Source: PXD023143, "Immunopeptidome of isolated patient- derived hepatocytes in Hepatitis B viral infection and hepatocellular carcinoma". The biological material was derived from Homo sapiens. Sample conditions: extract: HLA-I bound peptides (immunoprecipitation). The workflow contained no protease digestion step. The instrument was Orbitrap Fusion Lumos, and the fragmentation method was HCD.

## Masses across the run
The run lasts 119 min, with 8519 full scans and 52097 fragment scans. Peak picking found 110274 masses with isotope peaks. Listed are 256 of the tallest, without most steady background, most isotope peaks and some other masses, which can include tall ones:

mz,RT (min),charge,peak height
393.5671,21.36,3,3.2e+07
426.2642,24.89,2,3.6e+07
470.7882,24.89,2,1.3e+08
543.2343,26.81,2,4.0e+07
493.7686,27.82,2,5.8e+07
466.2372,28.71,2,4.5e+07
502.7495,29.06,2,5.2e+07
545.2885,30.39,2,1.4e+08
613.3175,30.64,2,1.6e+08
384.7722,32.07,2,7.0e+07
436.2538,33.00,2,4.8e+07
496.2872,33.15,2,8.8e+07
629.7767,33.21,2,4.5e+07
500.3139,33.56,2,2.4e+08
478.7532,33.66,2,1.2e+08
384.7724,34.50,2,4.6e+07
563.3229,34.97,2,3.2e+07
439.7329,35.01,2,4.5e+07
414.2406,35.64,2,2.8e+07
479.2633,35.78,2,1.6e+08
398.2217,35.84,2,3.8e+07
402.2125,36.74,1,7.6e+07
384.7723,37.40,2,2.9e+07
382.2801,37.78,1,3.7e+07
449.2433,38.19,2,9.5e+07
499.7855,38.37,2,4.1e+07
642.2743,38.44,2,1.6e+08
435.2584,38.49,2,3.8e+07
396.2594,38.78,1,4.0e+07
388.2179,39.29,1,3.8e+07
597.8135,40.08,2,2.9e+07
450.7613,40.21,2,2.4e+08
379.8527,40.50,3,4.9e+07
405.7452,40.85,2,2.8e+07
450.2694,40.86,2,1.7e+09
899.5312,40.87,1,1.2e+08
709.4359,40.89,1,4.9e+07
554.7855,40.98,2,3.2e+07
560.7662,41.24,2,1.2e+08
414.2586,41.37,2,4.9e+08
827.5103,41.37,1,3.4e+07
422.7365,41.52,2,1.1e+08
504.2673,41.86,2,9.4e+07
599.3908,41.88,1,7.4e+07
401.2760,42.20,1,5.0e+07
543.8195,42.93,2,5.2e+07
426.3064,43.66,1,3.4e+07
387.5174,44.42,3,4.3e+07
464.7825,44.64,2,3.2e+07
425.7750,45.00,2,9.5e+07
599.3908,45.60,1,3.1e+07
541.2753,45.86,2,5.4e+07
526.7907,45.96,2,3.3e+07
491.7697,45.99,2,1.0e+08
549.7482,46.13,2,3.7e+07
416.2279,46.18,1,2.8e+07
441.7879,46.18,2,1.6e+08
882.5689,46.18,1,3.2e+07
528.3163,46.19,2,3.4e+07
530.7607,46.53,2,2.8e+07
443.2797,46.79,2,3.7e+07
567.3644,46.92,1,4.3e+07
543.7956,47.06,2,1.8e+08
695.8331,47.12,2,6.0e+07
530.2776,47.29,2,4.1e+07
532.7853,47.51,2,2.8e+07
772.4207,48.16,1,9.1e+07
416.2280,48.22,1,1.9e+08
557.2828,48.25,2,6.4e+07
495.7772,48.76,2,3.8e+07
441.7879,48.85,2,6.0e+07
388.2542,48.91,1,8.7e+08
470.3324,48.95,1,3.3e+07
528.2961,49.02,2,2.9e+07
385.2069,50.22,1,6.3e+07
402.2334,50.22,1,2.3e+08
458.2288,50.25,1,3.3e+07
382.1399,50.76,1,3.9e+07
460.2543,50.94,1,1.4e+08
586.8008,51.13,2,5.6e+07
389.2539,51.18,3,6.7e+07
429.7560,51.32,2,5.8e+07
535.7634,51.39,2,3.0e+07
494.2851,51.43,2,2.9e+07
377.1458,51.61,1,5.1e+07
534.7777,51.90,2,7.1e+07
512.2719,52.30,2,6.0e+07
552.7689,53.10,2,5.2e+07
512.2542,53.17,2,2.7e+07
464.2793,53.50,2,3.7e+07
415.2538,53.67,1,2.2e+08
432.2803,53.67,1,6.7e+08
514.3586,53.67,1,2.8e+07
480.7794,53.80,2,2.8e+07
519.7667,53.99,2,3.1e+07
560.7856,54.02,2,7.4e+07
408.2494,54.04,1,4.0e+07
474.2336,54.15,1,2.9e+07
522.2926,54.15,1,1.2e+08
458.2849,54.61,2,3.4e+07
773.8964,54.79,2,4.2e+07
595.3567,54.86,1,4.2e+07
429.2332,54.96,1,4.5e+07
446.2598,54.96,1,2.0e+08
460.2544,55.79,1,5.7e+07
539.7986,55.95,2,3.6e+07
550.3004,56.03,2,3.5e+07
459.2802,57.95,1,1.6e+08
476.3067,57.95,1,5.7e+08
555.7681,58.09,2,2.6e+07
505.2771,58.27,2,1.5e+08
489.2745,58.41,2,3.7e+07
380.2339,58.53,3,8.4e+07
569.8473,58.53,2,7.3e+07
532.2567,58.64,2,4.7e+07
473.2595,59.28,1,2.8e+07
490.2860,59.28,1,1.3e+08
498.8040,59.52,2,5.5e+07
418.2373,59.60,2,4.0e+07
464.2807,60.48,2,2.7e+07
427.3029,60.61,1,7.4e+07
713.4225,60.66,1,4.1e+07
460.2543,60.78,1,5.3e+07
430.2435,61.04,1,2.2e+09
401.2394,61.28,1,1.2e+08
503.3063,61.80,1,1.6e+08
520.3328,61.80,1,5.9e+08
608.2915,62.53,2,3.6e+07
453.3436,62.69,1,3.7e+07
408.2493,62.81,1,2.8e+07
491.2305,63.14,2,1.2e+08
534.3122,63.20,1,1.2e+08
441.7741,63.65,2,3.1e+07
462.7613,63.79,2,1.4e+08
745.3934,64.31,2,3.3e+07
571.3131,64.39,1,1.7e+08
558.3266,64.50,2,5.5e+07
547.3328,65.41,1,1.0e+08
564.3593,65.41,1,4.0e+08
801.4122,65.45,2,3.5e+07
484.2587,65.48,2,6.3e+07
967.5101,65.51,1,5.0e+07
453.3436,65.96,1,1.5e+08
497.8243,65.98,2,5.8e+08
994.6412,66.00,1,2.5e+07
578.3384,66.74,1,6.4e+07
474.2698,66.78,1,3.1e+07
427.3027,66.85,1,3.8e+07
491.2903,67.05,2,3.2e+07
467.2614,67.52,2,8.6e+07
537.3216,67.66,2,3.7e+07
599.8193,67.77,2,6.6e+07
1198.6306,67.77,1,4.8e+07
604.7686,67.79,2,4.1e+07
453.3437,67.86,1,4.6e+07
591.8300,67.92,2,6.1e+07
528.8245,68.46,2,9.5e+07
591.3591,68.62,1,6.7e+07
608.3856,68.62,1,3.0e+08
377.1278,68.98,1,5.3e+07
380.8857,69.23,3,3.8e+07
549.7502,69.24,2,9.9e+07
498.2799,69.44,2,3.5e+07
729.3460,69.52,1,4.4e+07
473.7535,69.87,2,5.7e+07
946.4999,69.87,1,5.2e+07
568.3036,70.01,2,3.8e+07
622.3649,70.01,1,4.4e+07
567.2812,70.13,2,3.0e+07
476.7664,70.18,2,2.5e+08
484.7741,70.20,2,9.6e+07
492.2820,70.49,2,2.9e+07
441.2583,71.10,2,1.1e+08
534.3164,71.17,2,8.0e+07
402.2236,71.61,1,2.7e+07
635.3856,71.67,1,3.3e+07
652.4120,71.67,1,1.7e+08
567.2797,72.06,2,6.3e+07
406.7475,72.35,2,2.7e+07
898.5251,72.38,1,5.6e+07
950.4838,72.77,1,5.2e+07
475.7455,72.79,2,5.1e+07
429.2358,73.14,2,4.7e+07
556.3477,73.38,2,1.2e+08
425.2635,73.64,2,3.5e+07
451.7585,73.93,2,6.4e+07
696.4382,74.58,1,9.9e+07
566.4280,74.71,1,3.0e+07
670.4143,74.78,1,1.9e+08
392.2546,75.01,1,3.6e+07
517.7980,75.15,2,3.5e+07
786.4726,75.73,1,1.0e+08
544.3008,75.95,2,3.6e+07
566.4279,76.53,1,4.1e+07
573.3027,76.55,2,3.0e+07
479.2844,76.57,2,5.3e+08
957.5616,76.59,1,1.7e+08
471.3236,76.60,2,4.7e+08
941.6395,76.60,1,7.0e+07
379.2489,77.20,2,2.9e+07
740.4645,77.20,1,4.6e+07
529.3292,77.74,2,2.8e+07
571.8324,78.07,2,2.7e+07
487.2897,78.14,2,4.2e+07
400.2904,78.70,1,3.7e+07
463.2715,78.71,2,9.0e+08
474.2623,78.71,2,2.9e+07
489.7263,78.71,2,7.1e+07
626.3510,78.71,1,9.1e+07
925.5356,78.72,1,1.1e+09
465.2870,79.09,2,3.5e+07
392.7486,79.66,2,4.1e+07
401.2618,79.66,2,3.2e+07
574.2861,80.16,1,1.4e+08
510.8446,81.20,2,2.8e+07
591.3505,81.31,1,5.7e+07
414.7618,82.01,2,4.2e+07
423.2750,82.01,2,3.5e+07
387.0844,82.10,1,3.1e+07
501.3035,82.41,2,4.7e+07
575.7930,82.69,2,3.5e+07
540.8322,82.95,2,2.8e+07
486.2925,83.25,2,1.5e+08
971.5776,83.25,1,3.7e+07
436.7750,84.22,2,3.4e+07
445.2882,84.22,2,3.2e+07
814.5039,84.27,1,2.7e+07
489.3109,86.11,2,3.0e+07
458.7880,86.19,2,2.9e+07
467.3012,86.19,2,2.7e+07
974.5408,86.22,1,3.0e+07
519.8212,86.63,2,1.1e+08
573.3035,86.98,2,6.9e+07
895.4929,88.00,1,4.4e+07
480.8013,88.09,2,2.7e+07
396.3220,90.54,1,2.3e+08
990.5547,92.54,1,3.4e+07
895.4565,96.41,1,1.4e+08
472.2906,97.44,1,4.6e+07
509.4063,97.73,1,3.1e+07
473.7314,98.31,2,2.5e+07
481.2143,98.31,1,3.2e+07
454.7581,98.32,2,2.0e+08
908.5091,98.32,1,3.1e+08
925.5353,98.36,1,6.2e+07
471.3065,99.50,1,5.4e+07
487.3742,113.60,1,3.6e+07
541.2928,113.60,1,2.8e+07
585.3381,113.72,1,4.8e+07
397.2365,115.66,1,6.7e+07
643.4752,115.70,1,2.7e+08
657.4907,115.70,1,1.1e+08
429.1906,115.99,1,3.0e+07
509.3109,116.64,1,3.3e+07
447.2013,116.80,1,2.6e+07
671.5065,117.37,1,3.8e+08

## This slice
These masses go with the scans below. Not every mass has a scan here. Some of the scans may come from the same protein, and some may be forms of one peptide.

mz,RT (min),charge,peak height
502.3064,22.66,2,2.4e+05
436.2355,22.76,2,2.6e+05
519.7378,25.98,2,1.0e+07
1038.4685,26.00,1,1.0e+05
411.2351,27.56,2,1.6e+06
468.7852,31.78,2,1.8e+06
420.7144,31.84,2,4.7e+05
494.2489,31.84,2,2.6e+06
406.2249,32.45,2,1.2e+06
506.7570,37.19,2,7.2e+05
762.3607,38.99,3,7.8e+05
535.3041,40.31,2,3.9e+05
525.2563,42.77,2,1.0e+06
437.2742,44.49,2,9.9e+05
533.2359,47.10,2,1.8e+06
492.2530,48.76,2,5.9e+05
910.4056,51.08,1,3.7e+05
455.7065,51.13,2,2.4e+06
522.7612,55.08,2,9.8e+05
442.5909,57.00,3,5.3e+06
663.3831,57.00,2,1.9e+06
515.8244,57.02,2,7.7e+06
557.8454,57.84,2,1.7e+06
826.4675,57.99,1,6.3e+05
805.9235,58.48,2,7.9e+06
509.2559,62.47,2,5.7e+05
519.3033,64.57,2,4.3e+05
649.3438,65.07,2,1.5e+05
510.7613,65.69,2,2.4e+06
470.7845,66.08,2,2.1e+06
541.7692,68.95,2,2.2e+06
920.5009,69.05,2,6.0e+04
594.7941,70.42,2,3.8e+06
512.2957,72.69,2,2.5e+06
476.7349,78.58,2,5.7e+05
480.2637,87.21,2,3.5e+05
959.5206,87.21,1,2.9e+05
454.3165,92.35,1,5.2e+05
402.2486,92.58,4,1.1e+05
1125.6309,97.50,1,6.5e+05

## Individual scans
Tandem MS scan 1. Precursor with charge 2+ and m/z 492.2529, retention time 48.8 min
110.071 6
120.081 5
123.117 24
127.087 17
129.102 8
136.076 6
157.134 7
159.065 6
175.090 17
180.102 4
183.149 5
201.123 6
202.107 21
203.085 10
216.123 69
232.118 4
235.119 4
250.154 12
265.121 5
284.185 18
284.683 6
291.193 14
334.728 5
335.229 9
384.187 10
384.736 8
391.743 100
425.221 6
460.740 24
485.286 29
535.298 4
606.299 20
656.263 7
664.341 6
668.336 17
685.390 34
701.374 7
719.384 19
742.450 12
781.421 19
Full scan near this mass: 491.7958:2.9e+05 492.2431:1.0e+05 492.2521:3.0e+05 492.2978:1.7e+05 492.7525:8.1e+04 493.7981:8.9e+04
Best hit: AMLGQVHEV - 0.85 / something unlisted - 0.15
Protein: Collagen alpha-1(XVIII) chain (COL18A1, P39060)
Ions assigned: y3 384.187, y6 668.336, y7 781.421, b2 203.085, a2 175.090, Imm-H 110.071

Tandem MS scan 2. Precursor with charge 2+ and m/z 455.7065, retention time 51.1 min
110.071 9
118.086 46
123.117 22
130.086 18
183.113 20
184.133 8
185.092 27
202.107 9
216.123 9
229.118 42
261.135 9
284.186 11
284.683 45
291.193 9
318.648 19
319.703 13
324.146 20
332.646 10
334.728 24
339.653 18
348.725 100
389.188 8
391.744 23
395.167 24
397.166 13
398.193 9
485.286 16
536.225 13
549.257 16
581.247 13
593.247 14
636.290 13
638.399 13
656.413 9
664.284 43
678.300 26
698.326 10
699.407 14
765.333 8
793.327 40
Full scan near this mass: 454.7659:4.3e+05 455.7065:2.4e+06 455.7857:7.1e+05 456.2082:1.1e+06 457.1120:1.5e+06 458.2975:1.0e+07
Best hit: DPWHGAEV - 0.99
Protein: Inter-alpha-trypsin inhibitor heavy chain H1 (ITIH1, P19827)
Ions assigned: y1 118.086, y6 698.326, y7 2+ 398.193, b4 536.225, b5 593.247, b6 664.284, b6 2+ 332.646, b7 793.327, b7 2+ 397.166, y2-H2O 229.118, y7-H2O 2+ 389.188, a2 185.092, a6 636.290, a7 765.333, int(HGAE) 395.167, int(PWHGA) 549.257, int(PWHGAE) 678.300, Imm-H 110.071

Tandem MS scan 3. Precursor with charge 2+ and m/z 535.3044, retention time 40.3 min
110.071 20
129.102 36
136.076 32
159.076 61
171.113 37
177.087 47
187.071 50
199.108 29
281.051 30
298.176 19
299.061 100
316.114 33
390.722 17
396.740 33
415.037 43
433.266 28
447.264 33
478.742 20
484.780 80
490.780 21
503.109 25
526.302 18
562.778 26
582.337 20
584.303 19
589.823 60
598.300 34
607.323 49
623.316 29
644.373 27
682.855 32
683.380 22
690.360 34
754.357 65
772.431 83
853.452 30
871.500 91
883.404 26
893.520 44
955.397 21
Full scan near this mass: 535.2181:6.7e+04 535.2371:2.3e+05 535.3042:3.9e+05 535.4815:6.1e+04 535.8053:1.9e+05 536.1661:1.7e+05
Best hit: TPVQRTPLSA - 0.99
Protein: Cytoplasmic dynein 1 intermediate chain 2 (DYNC1I2, Q13409) (or a close relative)
Ions assigned: y2 177.087, y6 644.373, y7 772.431, y8 871.500, y9 2+ 484.780, b2 199.108, b3 298.176, b5 582.337, b6 683.380, b7 2+ 390.722, b8 893.520, b8 2+ 447.264, b9 2+ 490.780, y2-H2O 159.076, a2 171.113, p-H2O 2+ 526.302
Looks chimeric with: DAEM[Oxidation]TTRMV (2+), giving b2 187.071, b3 316.114, y5 607.323, y6 754.357, y7 883.404

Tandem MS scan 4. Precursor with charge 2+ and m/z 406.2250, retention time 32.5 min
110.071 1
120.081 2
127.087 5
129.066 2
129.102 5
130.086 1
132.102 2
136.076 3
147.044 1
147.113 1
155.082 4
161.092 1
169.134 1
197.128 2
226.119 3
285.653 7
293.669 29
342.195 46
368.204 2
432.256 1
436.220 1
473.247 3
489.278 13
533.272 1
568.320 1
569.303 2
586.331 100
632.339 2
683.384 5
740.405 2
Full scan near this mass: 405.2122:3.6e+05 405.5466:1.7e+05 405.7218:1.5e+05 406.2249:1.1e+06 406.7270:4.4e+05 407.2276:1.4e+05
Best hit: AGPPGGRSL - 0.99
Protein: NADH dehydrogenase [ubiquinone] iron-sulfur protein 8, mitochondrial (NDUFS8, O00217)
Ions assigned: y1 132.102, y4 432.256, y5 489.278, y6 586.331, y6 2+ 293.669, y7 683.384, y7 2+ 342.195, y8 740.405, b2 129.066, b3 226.119, y6-H2O 568.320, y6-NH3 569.303, int(GP-CO) 127.087, int(GP) 155.082, int(PGGR) 368.204

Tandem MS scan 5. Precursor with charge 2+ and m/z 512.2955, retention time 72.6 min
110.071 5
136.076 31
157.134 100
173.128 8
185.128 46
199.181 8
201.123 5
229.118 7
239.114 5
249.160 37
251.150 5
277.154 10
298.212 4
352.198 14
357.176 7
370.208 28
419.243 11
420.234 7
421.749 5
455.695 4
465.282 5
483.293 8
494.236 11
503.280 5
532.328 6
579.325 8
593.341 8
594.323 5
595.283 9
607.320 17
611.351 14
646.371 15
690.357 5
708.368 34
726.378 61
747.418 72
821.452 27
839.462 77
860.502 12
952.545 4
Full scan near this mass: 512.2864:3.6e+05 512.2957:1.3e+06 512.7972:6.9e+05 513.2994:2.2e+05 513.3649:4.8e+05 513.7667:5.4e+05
Best hit: ALLDQLHTL - 0.98
Protein: Nuclear receptor coactivator 3 (NCOA3, Q9Y6Q9)
Ions assigned: y3 370.208, y4 483.293, y5 611.351, y6 726.378, y7 839.462, y7 2+ 420.234, y8 952.545, b2 185.128, b3 298.212, y3-H2O 352.198, y4-H2O 465.282, y5-H2O 593.341, y5-NH3 594.323, y6-H2O 708.368, y7-H2O 821.452, a2 157.134, int(LD-CO) 201.123, int(LD) 229.118, int(HT) 239.114, int(LH) 251.150, int(LDQ) 357.176, int(DQLH) 494.236, Imm-H 110.071

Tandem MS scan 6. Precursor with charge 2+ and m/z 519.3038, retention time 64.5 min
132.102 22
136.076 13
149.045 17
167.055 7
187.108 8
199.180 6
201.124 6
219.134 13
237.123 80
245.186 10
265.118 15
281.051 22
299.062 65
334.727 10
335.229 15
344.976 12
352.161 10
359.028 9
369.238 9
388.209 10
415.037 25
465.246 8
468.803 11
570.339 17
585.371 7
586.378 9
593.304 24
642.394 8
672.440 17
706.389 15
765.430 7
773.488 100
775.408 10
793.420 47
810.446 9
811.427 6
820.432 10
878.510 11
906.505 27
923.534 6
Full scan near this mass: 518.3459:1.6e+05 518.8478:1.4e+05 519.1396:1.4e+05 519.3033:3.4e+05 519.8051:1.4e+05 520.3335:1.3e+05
Best hit: TYTSRLAII - 0.98
Protein: PAN2-PAN3 deadenylation complex catalytic subunit PAN2 (PAN2, Q504Q3)
Ions assigned: y1 132.102, y2 245.186, y6 672.440, y7 773.488, b2 265.118, b7 793.420, b8 906.505, b7-H2O 775.408, b7-H2O 2+ 388.209, a2 237.123, a7 765.430, a8 878.510, Imm-Y 136.076
Looks chimeric with: DVHIQINSI (2+), giving y2 219.134, b3 352.161, b4 465.246, b5 593.304, b6 706.389, b7 820.432, y8 923.534

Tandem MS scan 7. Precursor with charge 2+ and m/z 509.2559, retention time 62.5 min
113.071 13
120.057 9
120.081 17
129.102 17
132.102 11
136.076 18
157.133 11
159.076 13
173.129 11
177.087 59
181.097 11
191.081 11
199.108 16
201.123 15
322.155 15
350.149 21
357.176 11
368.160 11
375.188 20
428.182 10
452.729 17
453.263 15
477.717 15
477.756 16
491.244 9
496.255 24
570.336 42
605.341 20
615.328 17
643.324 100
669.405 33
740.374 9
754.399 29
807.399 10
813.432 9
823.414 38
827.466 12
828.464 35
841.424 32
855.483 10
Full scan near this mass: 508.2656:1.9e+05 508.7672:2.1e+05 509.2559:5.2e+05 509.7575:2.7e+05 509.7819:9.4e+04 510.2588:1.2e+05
Best hit: KGYFFPTSA - 0.99
Protein: 7-dehydrocholesterol reductase (DHCR7, Q9UBM7)
Ions assigned: y2 177.087, y4 375.188, b4 496.255, b5 643.324, b6 740.374, b7 841.424, y2-H2O 159.076, y4-H2O 357.176, b7-H2O 823.414, a5 615.328, a7 813.432, int(PT-H2O) 181.097, int(PT) 199.108, int(GYF) 368.160, Imm-F 120.081, Imm-Y 136.076

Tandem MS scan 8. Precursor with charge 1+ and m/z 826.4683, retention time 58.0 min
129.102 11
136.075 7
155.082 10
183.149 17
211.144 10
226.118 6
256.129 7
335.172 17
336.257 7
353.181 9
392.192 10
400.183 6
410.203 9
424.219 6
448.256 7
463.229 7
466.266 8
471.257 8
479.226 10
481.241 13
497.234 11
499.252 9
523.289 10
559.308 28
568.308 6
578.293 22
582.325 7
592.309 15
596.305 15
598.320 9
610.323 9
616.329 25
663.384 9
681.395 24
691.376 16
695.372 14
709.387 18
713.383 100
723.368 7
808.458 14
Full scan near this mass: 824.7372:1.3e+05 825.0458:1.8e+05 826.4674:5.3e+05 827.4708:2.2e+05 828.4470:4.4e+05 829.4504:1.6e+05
Best hit: LPGPTGSVV - 0.99
Protein: Mitochondrial antiviral-signaling protein (MAVS, Q7Z434)
Ions assigned: y6 559.308, y7 616.329, y8 713.383, b2 211.144, b5 466.266, b6 523.289, b7 610.323, b8 709.387, y7-H2O 598.320, y8-H2O 695.372, b5-H2O 448.256, b7-H2O 592.309, b8-H2O 691.376, a2 183.149, a7 582.325, a8 681.395, p-H2O 808.458, int(PG) 155.082, int(GPT) 256.129, int(PGPT) 353.181, int(PGPTG) 410.203, int(PGPTGS) 497.234

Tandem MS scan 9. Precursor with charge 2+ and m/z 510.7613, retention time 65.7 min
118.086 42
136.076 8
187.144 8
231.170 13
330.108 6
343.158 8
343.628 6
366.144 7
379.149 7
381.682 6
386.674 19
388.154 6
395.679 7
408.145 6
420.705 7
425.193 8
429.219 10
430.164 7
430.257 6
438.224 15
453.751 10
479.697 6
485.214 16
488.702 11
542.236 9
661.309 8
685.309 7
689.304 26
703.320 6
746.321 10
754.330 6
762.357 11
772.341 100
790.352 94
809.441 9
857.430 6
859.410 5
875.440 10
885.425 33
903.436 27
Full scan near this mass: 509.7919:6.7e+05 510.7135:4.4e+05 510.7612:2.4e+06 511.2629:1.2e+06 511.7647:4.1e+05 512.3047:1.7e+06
Best hit: SPYHGFTIV - 0.99
Protein: mRNA-decapping enzyme 1A (DCP1A, Q9NPI6)
Ions assigned: y1 118.086, y2 231.170, b4 485.214, b5 542.236, b6 689.304, b7 790.352, b7 2+ 395.679, b8 903.436, b7-H2O 772.341, b7-H2O 2+ 386.674, b8-H2O 885.425, a6 661.309, a7 762.357, a8 875.440, int(PYHGFT) 703.320, Imm-Y 136.076

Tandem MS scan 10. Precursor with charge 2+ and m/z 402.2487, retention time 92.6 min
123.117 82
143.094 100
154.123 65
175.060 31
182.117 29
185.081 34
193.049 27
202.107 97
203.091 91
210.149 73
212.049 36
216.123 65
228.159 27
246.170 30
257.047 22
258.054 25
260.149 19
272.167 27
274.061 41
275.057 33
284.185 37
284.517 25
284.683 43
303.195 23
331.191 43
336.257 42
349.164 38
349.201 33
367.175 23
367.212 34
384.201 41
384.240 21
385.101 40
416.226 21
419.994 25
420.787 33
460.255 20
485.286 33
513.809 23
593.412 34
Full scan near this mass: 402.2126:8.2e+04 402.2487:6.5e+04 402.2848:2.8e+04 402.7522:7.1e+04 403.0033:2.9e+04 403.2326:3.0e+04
Best hit: no peptide assigned

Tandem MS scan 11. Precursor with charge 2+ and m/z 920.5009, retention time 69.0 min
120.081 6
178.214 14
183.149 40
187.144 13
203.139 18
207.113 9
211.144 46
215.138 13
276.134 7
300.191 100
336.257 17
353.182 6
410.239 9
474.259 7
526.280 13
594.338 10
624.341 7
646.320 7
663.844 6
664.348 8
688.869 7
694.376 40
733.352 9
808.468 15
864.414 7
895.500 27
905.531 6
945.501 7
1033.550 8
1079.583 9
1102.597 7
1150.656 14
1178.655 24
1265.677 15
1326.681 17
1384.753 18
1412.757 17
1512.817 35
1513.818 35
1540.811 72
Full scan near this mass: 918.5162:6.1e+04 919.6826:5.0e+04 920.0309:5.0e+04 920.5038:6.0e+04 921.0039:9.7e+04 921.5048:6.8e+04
Best hit: LTPSRGPVSPSVSFQPLA - 0.99
Protein: Mitochondrial antiviral-signaling protein (MAVS, Q7Z434)
Ions assigned: y2 203.139, y3 300.191, y9 945.501, b2 215.138, b8 808.468, b9 895.500, b11 1079.583, b12 1178.655, b13 1265.677, b14 1412.757, b15 1540.811, y4-H2O 410.239, b6-H2O 594.338, b13-H2O 2+ 624.341, a2 187.144, a12 1150.656, a14 1384.753, a15 1512.817, int(PL-CO) 183.149, int(PL) 211.144, int(FQ) 276.134, int(PSVSFQ) 646.320, Imm-F 120.081, a15 isotope 1513.818

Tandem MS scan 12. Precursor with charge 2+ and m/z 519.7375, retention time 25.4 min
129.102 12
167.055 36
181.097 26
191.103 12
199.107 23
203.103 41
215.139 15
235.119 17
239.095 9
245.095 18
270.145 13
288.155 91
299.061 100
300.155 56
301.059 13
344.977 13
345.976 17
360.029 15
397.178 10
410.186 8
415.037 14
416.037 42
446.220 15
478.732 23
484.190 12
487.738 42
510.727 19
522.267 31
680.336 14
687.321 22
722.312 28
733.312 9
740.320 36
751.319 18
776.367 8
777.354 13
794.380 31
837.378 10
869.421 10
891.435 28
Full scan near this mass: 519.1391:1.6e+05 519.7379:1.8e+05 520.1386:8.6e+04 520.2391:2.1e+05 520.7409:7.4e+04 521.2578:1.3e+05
Best hit: M[Oxidation]PNGTPHPTA - 0.99
Protein: KH domain-containing RNA-binding protein QKI (QKI, Q96PU8)
Ions assigned: y2 191.103, y3 288.155, y5 522.267, y7 680.336, y8 794.380, y9 891.435, y9 2+ 446.220, b2 245.095, b7 751.319, y3-H2O 270.145, y8-H2O 776.367, y8-NH3 777.354, b2-CH4SO 181.097, b7-CH4SO 687.321, b7-H2O 733.312, p-CH4SO 2+ 487.738, p-H2O 2+ 510.727

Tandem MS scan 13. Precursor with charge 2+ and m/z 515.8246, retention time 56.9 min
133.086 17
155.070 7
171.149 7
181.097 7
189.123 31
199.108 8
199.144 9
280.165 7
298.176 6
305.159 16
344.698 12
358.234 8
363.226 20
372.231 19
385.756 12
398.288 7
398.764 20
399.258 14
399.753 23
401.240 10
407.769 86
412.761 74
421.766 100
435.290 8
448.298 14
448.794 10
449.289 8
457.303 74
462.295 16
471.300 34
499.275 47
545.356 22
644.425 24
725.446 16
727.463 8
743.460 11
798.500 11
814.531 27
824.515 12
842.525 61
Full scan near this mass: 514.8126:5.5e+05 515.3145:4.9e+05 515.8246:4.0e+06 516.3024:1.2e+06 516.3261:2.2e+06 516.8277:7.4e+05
Best hit: RIKFPTVVA - 0.99
Protein: Adenosine deaminase 2 (ADA2, Q9NZK5)
Ions assigned: y2 189.123, b3 398.288, b4 545.356, b6 743.460, b6 2+ 372.231, b7 842.525, b7 2+ 421.766, b8 2+ 471.300, b6-H2O 725.446, b6-H2O 2+ 363.226, b7-H2O 824.515, b7-H2O 2+ 412.761, b8-H2O 2+ 462.295, a7 814.531, int(VV-CO) 171.149, int(PT-H2O) 181.097, int(PT) 199.108, int(VV) 199.144, int(PTV-H2O) 280.165, int(PTV) 298.176

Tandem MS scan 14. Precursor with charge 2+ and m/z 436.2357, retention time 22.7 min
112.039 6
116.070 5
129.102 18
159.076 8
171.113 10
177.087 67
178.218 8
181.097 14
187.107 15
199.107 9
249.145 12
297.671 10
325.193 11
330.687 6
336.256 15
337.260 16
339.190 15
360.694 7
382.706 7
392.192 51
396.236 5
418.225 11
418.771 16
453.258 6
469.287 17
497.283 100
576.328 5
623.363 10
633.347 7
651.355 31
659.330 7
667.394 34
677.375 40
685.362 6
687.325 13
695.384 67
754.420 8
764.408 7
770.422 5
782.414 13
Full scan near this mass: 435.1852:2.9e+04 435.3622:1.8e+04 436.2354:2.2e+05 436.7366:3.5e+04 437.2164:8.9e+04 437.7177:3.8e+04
Best hit: TPRAAPTSA - 0.99
Protein: Protein Red (IK, Q13123)
Ions assigned: y2 177.087, y8 770.422, b2 199.107, b5 497.283, b5 2+ 249.145, b6 2+ 297.671, b7 695.384, b8 782.414, y2-H2O 159.076, b2-H2O 181.097, b6-H2O 576.328, b7-H2O 677.375, b7-H2O 2+ 339.190, b8-H2O 764.408, b8-H2O 2+ 382.706, a2 171.113, a5 469.287, a8 754.420, int(PRAA) 396.236

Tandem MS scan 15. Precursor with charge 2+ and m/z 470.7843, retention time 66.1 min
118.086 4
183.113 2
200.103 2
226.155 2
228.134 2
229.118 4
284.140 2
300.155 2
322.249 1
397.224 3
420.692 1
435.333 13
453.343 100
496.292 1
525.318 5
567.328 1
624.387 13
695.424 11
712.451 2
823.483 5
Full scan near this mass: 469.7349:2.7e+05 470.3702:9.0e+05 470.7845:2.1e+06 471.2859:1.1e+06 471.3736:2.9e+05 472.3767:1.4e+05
Best hit: KPWLVAQV - 0.95
Protein: Interferon regulatory factor 6 (IRF6, O14896) (or a close relative)
Ions assigned: y1 118.086, b2 226.155, b4 525.318, b5 624.387, b6 695.424, b7 823.483, y2-H2O 228.134, y2-NH3 229.118, y3-NH3 300.155, int(PWL) 397.224, int(PWLV) 496.292, int(PWLVA) 567.328

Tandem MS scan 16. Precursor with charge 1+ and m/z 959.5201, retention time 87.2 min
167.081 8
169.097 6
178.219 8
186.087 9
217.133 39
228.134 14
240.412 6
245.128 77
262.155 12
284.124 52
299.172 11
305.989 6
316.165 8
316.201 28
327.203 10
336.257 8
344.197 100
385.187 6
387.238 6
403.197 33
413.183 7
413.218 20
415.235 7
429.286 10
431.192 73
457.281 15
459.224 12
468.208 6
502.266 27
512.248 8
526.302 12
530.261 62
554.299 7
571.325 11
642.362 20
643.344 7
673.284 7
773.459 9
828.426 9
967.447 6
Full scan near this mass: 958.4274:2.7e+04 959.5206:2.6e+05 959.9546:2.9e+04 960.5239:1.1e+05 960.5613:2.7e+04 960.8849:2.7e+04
Best hit: DAPFVINAI - 0.99
Protein: Transmembrane protein 231 (TMEM231, Q9H6L2)
Ions assigned: y7 773.459, b3 284.124, b4 431.192, b5 530.261, b6 643.344, b8 828.426, y3-H2O 299.172, b4-H2O 413.183, b5-H2O 512.248, a4 403.197, a5 502.266, int(APF) 316.165, int(VIN) 327.203, int(PFV) 344.197, int(APFV) 415.235, int(PFVI) 457.281, int(PFVIN) 571.325, int(PFVINA) 642.362

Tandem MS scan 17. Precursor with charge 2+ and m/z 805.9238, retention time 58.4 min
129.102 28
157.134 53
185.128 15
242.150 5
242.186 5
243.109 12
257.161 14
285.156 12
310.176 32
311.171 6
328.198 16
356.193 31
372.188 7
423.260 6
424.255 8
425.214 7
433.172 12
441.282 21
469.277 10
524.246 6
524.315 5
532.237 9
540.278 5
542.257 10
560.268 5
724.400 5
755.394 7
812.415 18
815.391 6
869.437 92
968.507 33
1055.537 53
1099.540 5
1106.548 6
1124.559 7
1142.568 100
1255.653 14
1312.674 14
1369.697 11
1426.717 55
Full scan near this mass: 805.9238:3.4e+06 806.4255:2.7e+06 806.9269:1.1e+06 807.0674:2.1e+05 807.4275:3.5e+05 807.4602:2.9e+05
Best hit: no reliable match

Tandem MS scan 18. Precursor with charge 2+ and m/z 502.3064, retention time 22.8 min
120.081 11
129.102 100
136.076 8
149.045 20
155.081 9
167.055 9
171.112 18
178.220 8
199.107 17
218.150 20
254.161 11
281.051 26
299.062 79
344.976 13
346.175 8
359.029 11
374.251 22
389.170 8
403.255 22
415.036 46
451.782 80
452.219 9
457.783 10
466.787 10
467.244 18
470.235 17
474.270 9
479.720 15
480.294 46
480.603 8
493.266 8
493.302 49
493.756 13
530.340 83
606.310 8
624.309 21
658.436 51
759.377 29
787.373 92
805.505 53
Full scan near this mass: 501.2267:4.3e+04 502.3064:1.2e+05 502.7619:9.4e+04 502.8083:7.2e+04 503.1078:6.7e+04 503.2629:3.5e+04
Best hit: TPFKGVRKA - 0.99
Protein: Protein C1orf43 (C1orf43, Q9BWL3)
Ions assigned: y2 218.150, y3 374.251, y5 530.340, y6 658.436, y7 805.505, y7 2+ 403.255, y8 2+ 451.782, b2 199.107, b3 346.175, b4 474.270, b8 2+ 457.783, a2 171.112, p-H2O 2+ 493.302, Imm-F 120.081

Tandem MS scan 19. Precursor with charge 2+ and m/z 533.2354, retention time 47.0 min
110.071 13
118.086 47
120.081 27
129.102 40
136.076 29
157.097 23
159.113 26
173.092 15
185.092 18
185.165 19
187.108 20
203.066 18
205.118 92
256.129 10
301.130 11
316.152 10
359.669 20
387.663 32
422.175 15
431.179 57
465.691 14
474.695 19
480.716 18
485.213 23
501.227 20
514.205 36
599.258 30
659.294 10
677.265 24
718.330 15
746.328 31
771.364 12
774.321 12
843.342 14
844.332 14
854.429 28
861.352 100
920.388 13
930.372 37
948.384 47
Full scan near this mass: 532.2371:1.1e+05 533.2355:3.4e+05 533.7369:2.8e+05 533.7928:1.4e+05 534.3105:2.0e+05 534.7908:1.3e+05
Best hit: SPYHNFDSV - 0.99
Protein: Protein NEDD1 (NEDD1, Q8NHV4)
Ions assigned: y1 118.086, y2 205.118, b2 185.092, b4 485.213, b5 599.258, b6 746.328, b7 861.352, b7 2+ 431.179, b8 948.384, b8 2+ 474.695, y2-H2O 187.108, y8-H2O 2+ 480.716, b7-H2O 843.342, b7-NH3 844.332, b7-H2O 2+ 422.175, b8-H2O 930.372, b8-H2O 2+ 465.691, a2 157.097, a6 718.330, a8 920.388, int(DS) 203.066, int(YH) 301.130, int(HNFD) 514.205, int(PYHNF) 659.294, int(PYHNFD) 774.321, Imm-H 110.071, Imm-F 120.081, Imm-Y 136.076

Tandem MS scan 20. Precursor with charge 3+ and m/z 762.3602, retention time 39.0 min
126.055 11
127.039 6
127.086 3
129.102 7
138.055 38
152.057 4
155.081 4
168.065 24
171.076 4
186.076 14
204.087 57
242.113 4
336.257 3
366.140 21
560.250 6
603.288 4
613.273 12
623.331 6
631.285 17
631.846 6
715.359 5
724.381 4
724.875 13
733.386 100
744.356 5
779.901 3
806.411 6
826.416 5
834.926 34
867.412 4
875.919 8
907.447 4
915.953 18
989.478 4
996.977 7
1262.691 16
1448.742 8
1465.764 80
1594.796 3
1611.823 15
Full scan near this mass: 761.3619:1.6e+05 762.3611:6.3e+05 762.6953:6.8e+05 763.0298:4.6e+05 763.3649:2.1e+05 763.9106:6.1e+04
Best hit: unknown

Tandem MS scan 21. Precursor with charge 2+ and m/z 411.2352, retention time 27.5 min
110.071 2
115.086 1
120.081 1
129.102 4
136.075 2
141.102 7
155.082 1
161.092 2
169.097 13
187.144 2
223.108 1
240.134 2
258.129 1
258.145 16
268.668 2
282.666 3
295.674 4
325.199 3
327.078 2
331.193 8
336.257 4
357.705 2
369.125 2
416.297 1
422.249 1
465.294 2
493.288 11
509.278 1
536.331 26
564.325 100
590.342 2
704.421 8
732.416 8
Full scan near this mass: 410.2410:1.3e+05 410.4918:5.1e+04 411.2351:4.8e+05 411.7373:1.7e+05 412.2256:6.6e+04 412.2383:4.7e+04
Best hit: APRPAAPAA - 0.99
Protein: Splicing factor, suppressor of white-apricot homolog (SFSWAP, Q12872)
Ions assigned: y2 161.092, y3 258.145, b2 169.097, b3 325.199, b4 422.249, b5 493.288, b6 564.325, b6 2+ 282.666, b7 2+ 331.193, b8 732.416, y3-H2O 240.134, b8-H2O 2+ 357.705, a2 141.102, a5 465.294, a6 536.331, a8 704.421, int(PRPAAP) 590.342

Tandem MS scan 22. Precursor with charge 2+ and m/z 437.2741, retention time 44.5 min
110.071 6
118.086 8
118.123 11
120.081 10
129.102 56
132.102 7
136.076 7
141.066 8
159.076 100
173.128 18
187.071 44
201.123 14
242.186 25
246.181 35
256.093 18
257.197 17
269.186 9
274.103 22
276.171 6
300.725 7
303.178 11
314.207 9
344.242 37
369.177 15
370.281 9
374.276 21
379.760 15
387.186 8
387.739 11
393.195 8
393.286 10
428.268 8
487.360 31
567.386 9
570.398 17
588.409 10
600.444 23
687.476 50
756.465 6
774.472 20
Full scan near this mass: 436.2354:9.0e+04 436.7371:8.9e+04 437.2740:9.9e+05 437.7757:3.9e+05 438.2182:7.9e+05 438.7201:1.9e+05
Best hit: DASLLKKV - 0.99
Protein: Ataxin-10 (ATXN10, Q9UBB4)
Ions assigned: y1 118.086, y2 246.181, y3 374.276, y4 487.360, y5 600.444, y5 2+ 300.725, y6 687.476, y6 2+ 344.242, y7 2+ 379.760, b2 187.071, b3 274.103, b4 387.186, b7 756.465, b3-H2O 256.093, b4-H2O 369.177, a2 159.076, p-H2O 2+ 428.268, int(SL-CO) 173.128, int(SL) 201.123, int(LK) 242.186, int(KK) 257.197, int(SLL) 314.207, int(LKK) 370.281

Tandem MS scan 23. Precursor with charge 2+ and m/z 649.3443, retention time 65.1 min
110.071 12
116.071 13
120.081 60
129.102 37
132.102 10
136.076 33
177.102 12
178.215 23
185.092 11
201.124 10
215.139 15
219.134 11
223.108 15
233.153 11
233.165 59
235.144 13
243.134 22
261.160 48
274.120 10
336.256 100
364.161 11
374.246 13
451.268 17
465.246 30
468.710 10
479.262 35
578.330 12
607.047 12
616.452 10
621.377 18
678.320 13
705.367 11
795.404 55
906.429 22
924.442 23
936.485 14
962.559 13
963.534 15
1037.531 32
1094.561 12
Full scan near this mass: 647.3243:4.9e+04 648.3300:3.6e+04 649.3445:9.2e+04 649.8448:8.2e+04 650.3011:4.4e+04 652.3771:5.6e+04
Best hit: unknown

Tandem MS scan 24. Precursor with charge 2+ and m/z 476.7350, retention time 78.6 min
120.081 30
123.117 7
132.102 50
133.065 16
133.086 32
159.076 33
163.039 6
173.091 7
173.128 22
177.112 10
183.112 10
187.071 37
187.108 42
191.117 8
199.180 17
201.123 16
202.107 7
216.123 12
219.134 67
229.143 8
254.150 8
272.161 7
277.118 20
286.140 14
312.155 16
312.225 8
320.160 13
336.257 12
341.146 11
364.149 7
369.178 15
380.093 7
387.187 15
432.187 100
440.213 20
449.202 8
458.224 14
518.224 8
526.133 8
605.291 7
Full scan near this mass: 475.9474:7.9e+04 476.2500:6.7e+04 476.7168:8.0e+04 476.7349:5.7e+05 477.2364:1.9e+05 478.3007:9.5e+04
Best hit: DAVTAFESI - 0.98
Protein: E3 SUMO-protein ligase RanBP2 (RANBP2, P49792) (or a close relative)
Ions assigned: y1 132.102, y2 219.134, b2 187.071, b3 286.140, b4 387.187, b5 458.224, b6 605.291, y2-H2O 201.123, b4-H2O 369.178, b5-H2O 440.213, a2 159.076, int(TA) 173.091, int(AVT-H2O) 254.150, int(AVT) 272.161, int(FE) 277.118, int(TAF) 320.160, int(FES) 364.149, int(TAFE) 449.202, Imm-F 120.081

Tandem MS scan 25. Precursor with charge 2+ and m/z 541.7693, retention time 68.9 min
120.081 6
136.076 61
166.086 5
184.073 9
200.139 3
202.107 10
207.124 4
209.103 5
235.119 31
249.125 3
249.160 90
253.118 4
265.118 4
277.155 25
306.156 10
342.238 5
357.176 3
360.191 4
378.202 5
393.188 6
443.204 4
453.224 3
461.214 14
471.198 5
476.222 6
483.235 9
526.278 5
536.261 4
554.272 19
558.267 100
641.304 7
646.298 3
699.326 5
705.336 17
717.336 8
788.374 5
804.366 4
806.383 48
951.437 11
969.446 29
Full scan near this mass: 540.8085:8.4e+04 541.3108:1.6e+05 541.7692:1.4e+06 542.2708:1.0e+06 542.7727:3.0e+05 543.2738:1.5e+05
Best hit: IYTFPHASF - 0.95
Protein: Butyrophilin subfamily 3 member A3 (BTN3A3, O00478)
Ions assigned: y1 166.086, y2 253.118, y4 461.214, y5 558.267, y6 705.336, y7 806.383, y8 969.446, b2 277.155, b3 378.202, y4-H2O 443.204, y7-H2O 788.374, y8-H2O 951.437, y8-H2O 2+ 476.222, b3-H2O 360.191, a2 249.160, int(PH-CO) 207.124, int(HA) 209.103, int(PH) 235.119, int(TF) 249.125, int(YT) 265.118, int(PHA) 306.156, int(PHAS) 393.188, int(FPHA) 453.224, int(TFPH) 483.235, Imm-F 120.081, Imm-Y 136.076

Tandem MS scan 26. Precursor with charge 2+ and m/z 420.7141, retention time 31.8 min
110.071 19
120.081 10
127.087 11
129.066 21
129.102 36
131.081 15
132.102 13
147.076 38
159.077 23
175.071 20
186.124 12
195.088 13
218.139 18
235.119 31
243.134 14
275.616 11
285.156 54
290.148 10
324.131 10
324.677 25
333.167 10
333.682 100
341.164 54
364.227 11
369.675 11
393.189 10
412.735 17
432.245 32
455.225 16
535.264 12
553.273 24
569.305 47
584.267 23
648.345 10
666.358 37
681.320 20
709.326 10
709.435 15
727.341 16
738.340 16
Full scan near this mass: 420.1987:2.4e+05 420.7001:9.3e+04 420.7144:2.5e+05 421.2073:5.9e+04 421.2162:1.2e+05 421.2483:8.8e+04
Best hit: SSPHGKDL - 0.99
Protein: Serotransferrin (TF, P02787)
Ions assigned: y1 132.102, y4 432.245, y5 569.305, y5 2+ 285.156, y6 666.358, y6 2+ 333.682, b2 175.071, b7 709.326, y6-H2O 648.345, y6-H2O 2+ 324.677, a2 147.076, int(GK) 186.124, int(HG) 195.088, int(PH) 235.119, int(PHGKD) 535.264, Imm-H 110.071

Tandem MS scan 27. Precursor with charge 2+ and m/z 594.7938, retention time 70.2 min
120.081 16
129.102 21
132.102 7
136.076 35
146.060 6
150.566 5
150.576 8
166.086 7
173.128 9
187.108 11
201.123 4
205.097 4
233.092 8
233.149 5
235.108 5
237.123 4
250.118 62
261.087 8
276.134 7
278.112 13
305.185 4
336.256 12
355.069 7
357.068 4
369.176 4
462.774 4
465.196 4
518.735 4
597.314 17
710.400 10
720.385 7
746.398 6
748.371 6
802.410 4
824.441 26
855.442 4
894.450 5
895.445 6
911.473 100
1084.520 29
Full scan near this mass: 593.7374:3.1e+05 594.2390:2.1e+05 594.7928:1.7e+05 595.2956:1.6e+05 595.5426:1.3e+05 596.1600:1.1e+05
Best hit: NYSNIRFQF - 0.99
Protein: Phosphatidylinositol-3,5-bisphosphate 3-phosphatase MTMR6 (MTMR6, Q9Y217)
Ions assigned: y1 166.086, y4 597.314, y5 710.400, y6 824.441, y7 911.473, b2 278.112, b6 748.371, b7 895.445, y2-H2O 276.134, y7-NH3 894.450, b2-NH3 261.087, a2 250.118, Imm-F 120.081, Imm-Y 136.076

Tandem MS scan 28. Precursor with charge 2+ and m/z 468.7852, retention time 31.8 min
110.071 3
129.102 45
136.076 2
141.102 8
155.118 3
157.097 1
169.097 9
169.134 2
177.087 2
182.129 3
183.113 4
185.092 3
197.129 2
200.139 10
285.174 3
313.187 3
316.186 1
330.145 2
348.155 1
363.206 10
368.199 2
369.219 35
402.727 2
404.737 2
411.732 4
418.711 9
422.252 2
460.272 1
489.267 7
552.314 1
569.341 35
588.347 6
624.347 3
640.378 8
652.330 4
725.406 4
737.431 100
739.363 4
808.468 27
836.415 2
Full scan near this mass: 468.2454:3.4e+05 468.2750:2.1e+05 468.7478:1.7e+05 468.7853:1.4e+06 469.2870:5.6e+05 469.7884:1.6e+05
Best hit: KAPAPRPSL - 0.99
Protein: Pre-mRNA-splicing factor ATP-dependent RNA helicase PRP16 (DHX38, Q92620)
Ions assigned: y3 316.186, y5 569.341, y5 2+ 285.174, y6 640.378, y7 737.431, y7 2+ 369.219, y8 808.468, y8 2+ 404.737, b2 200.139, y5-NH3 552.314, b2-H2O 182.129, b2-NH3 183.113, p-NH3 2+ 460.272, int(AP-CO) 141.102, int(PS-CO) 157.097, int(AP) 169.097, int(PS) 185.092, int(PAPR) 422.252
Looks chimeric with: VPSYPSKSA (2+), giving y2 177.087, b2 197.129, y5 489.267, y6 652.330, y7 739.363, y8 836.415

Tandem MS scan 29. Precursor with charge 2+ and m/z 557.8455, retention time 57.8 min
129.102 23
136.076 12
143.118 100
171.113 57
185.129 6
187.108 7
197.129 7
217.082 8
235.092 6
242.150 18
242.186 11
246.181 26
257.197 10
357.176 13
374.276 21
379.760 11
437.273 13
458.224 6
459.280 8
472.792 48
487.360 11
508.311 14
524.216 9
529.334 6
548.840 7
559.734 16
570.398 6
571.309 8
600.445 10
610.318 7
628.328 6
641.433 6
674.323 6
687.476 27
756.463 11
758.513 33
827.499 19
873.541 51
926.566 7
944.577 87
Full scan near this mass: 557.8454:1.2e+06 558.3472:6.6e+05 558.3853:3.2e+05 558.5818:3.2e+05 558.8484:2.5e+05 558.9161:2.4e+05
Against scan 22, the neutral mass is about 241.14 Da heavier. Recurring here: that scan's y2, y3, y4, y5, y6 and y7 2+. Shifted by that mass: that scan's b4 to 628.328 (b7 here).
Best hit: GLADASLLKKV - 0.99
Protein: Ataxin-10 (ATXN10, Q9UBB4)
Ions assigned: y2 246.181, y3 374.276, y4 487.360, y5 600.445, y6 687.476, y7 758.513, y7 2+ 379.760, y8 873.541, y8 2+ 437.273, y9 944.577, y9 2+ 472.792, y10 2+ 529.334, b2 171.113, b3 242.150, b4 357.176, b7 628.328, y9-H2O 926.566, b7-H2O 610.318, a2 143.118, p-H2O 2+ 548.840, int(LA) 185.129, int(LK) 242.186, int(KK) 257.197

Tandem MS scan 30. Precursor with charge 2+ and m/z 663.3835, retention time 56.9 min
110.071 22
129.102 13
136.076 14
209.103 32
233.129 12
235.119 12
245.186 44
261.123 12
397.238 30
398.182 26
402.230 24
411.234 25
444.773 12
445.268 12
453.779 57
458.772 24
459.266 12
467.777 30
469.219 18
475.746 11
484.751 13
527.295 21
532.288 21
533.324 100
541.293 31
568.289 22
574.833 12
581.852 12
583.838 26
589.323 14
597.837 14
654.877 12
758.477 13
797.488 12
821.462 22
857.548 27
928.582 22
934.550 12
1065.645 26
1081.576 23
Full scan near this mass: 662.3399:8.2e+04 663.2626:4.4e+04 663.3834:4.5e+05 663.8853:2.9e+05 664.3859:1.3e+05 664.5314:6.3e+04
Best hit: YPHAVGKNTLLI - 0.99
Protein: Dolichyl-diphosphooligosaccharide--protein glycosyltransferase 48 kDa subunit (DDOST, P39656)
Ions assigned: y2 245.186, y7 758.477, y8 857.548, y9 928.582, y10 1065.645, y10 2+ 533.324, y11 2+ 581.852, b2 261.123, b3 398.182, b4 469.219, b5 568.289, b9 2+ 484.751, b10 1081.576, b10 2+ 541.293, b11 2+ 597.837, b9-H2O 2+ 475.746, b10-H2O 2+ 532.288, b11-NH3 2+ 589.323, a2 233.129, int(HA) 209.103, int(PH) 235.119, Imm-H 110.071, Imm-Y 136.076

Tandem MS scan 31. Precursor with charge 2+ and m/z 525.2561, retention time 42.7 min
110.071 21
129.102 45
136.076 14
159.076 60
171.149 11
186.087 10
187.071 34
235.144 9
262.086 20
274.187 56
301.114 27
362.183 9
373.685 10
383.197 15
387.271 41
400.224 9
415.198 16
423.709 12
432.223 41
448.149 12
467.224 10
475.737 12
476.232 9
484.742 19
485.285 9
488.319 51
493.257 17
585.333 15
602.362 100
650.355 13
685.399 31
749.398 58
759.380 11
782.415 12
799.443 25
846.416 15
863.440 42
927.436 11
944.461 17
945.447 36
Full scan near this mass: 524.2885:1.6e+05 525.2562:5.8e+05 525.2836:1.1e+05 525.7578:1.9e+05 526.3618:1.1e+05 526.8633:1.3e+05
Best hit: DANM[Oxidation]NTLRV - 0.99
Protein: Beta-mannosidase (MANBA, O00462)
Ions assigned: y2 274.187, y3 387.271, y4 488.319, y5 602.362, y6 749.398, y7 863.440, y7 2+ 432.223, b2 187.071, b3 301.114, b4 448.149, y5-NH3 585.333, y6-CH4SO 685.399, y7-CH4SO 799.443, y7-NH3 846.416, y7-CH4SO 2+ 400.224, y7-NH3 2+ 423.709, a2 159.076, p-CH4SO 2+ 493.257, int(AN) 186.087, int(NM[Oxidation]) 262.086, int(NTLR) 485.285

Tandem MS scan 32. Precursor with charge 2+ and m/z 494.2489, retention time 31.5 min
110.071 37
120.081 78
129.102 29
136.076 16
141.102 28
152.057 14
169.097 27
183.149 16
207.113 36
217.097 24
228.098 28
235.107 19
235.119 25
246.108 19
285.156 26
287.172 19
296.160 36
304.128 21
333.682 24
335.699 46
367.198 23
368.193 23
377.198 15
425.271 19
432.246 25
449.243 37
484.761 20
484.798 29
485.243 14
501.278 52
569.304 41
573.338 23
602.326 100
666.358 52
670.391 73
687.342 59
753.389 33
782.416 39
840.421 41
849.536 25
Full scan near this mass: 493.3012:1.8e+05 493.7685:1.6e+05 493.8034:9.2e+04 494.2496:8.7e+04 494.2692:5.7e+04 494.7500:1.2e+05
Relative to scan 26, this peptide measures about 147.07 Da heavier. The peaks in common include that scan's y4, y5, y5 2+, y6 and y6 2+.
Best hit: FSSPHGKDL - 0.99
Protein: Serotransferrin (TF, P02787)
Ions assigned: y4 432.246, y5 569.304, y5 2+ 285.156, y6 666.358, y6 2+ 333.682, y7 753.389, y7 2+ 377.198, y8 840.421, b2 235.107, y7-H2O 2+ 368.193, b2-H2O 217.097, b3-H2O 304.128, a2 207.113, p-H2O 2+ 485.243, Imm-H 110.071, Imm-F 120.081

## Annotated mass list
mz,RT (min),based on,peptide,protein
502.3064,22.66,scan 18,TPFKGVRKA,C1orf43
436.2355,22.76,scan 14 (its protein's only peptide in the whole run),TPRAAPTSA,IK (rests on one peptide)
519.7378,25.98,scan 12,M[Oxidation]PNGTPHPTA,QKI
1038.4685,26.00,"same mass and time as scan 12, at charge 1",M[Oxidation]PNGTPHPTA,QKI
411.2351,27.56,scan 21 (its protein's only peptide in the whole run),APRPAAPAA,SFSWAP (rests on one peptide)
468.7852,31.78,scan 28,KAPAPRPSL,DHX38
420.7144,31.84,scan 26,SSPHGKDL,TF
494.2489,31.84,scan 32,FSSPHGKDL,TF
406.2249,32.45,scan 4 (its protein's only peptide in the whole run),AGPPGGRSL,NDUFS8 (rests on one peptide)
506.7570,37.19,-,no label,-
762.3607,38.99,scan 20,no label,-
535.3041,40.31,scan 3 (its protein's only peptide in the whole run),TPVQRTPLSA,DYNC1I2 (or a close relative) (rests on one peptide)
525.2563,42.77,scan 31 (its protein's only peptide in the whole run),DANM[Oxidation]NTLRV,MANBA (rests on one peptide)
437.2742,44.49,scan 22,DASLLKKV,ATXN10
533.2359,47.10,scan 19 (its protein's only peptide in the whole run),SPYHNFDSV,NEDD1 (rests on one peptide)
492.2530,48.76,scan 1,AMLGQVHEV,COL18A1
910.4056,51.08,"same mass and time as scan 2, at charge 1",DPWHGAEV,ITIH1
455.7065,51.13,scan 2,DPWHGAEV,ITIH1
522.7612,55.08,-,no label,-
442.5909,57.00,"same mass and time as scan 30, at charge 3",YPHAVGKNTLLI,DDOST
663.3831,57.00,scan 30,YPHAVGKNTLLI,DDOST
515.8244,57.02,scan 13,RIKFPTVVA,ADA2
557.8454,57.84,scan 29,GLADASLLKKV,ATXN10
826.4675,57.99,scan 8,LPGPTGSVV,MAVS
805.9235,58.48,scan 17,no label,-
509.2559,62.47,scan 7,KGYFFPTSA,DHCR7
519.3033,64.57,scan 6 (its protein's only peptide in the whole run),TYTSRLAII,PAN2 (rests on one peptide)
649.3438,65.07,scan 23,no label,-
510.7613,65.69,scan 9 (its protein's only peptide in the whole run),SPYHGFTIV,DCP1A (rests on one peptide)
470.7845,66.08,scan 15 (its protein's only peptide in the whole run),KPWLVAQV,IRF6 (or a close relative) (rests on one peptide)
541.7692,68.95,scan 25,IYTFPHASF,BTN3A3
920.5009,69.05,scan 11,LTPSRGPVSPSVSFQPLA,MAVS
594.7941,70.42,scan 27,NYSNIRFQF,MTMR6
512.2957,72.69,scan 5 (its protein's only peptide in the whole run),ALLDQLHTL,NCOA3 (rests on one peptide)
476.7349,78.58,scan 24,DAVTAFESI,RANBP2 (or a close relative)
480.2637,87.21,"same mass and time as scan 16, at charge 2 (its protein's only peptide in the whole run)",DAPFVINAI,TMEM231 (rests on one peptide)
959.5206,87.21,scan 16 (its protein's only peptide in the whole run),DAPFVINAI,TMEM231 (rests on one peptide)
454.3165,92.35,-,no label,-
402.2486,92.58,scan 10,no label,-
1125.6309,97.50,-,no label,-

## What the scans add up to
- Scans 8 and 11: 2 peptides of Mitochondrial antiviral-signaling protein (MAVS, Q7Z434). These scans cover residues 214-231 and 240-248 of its 540 residues.
- Scans 22 and 29: 2 peptides of Ataxin-10 (ATXN10, Q9UBB4). These scans cover residues 443-453 of its 475 residues.
- Scans 26 and 32: 2 peptides of Serotransferrin (TF, P02787). These scans cover residues 304-312 of its 698 residues.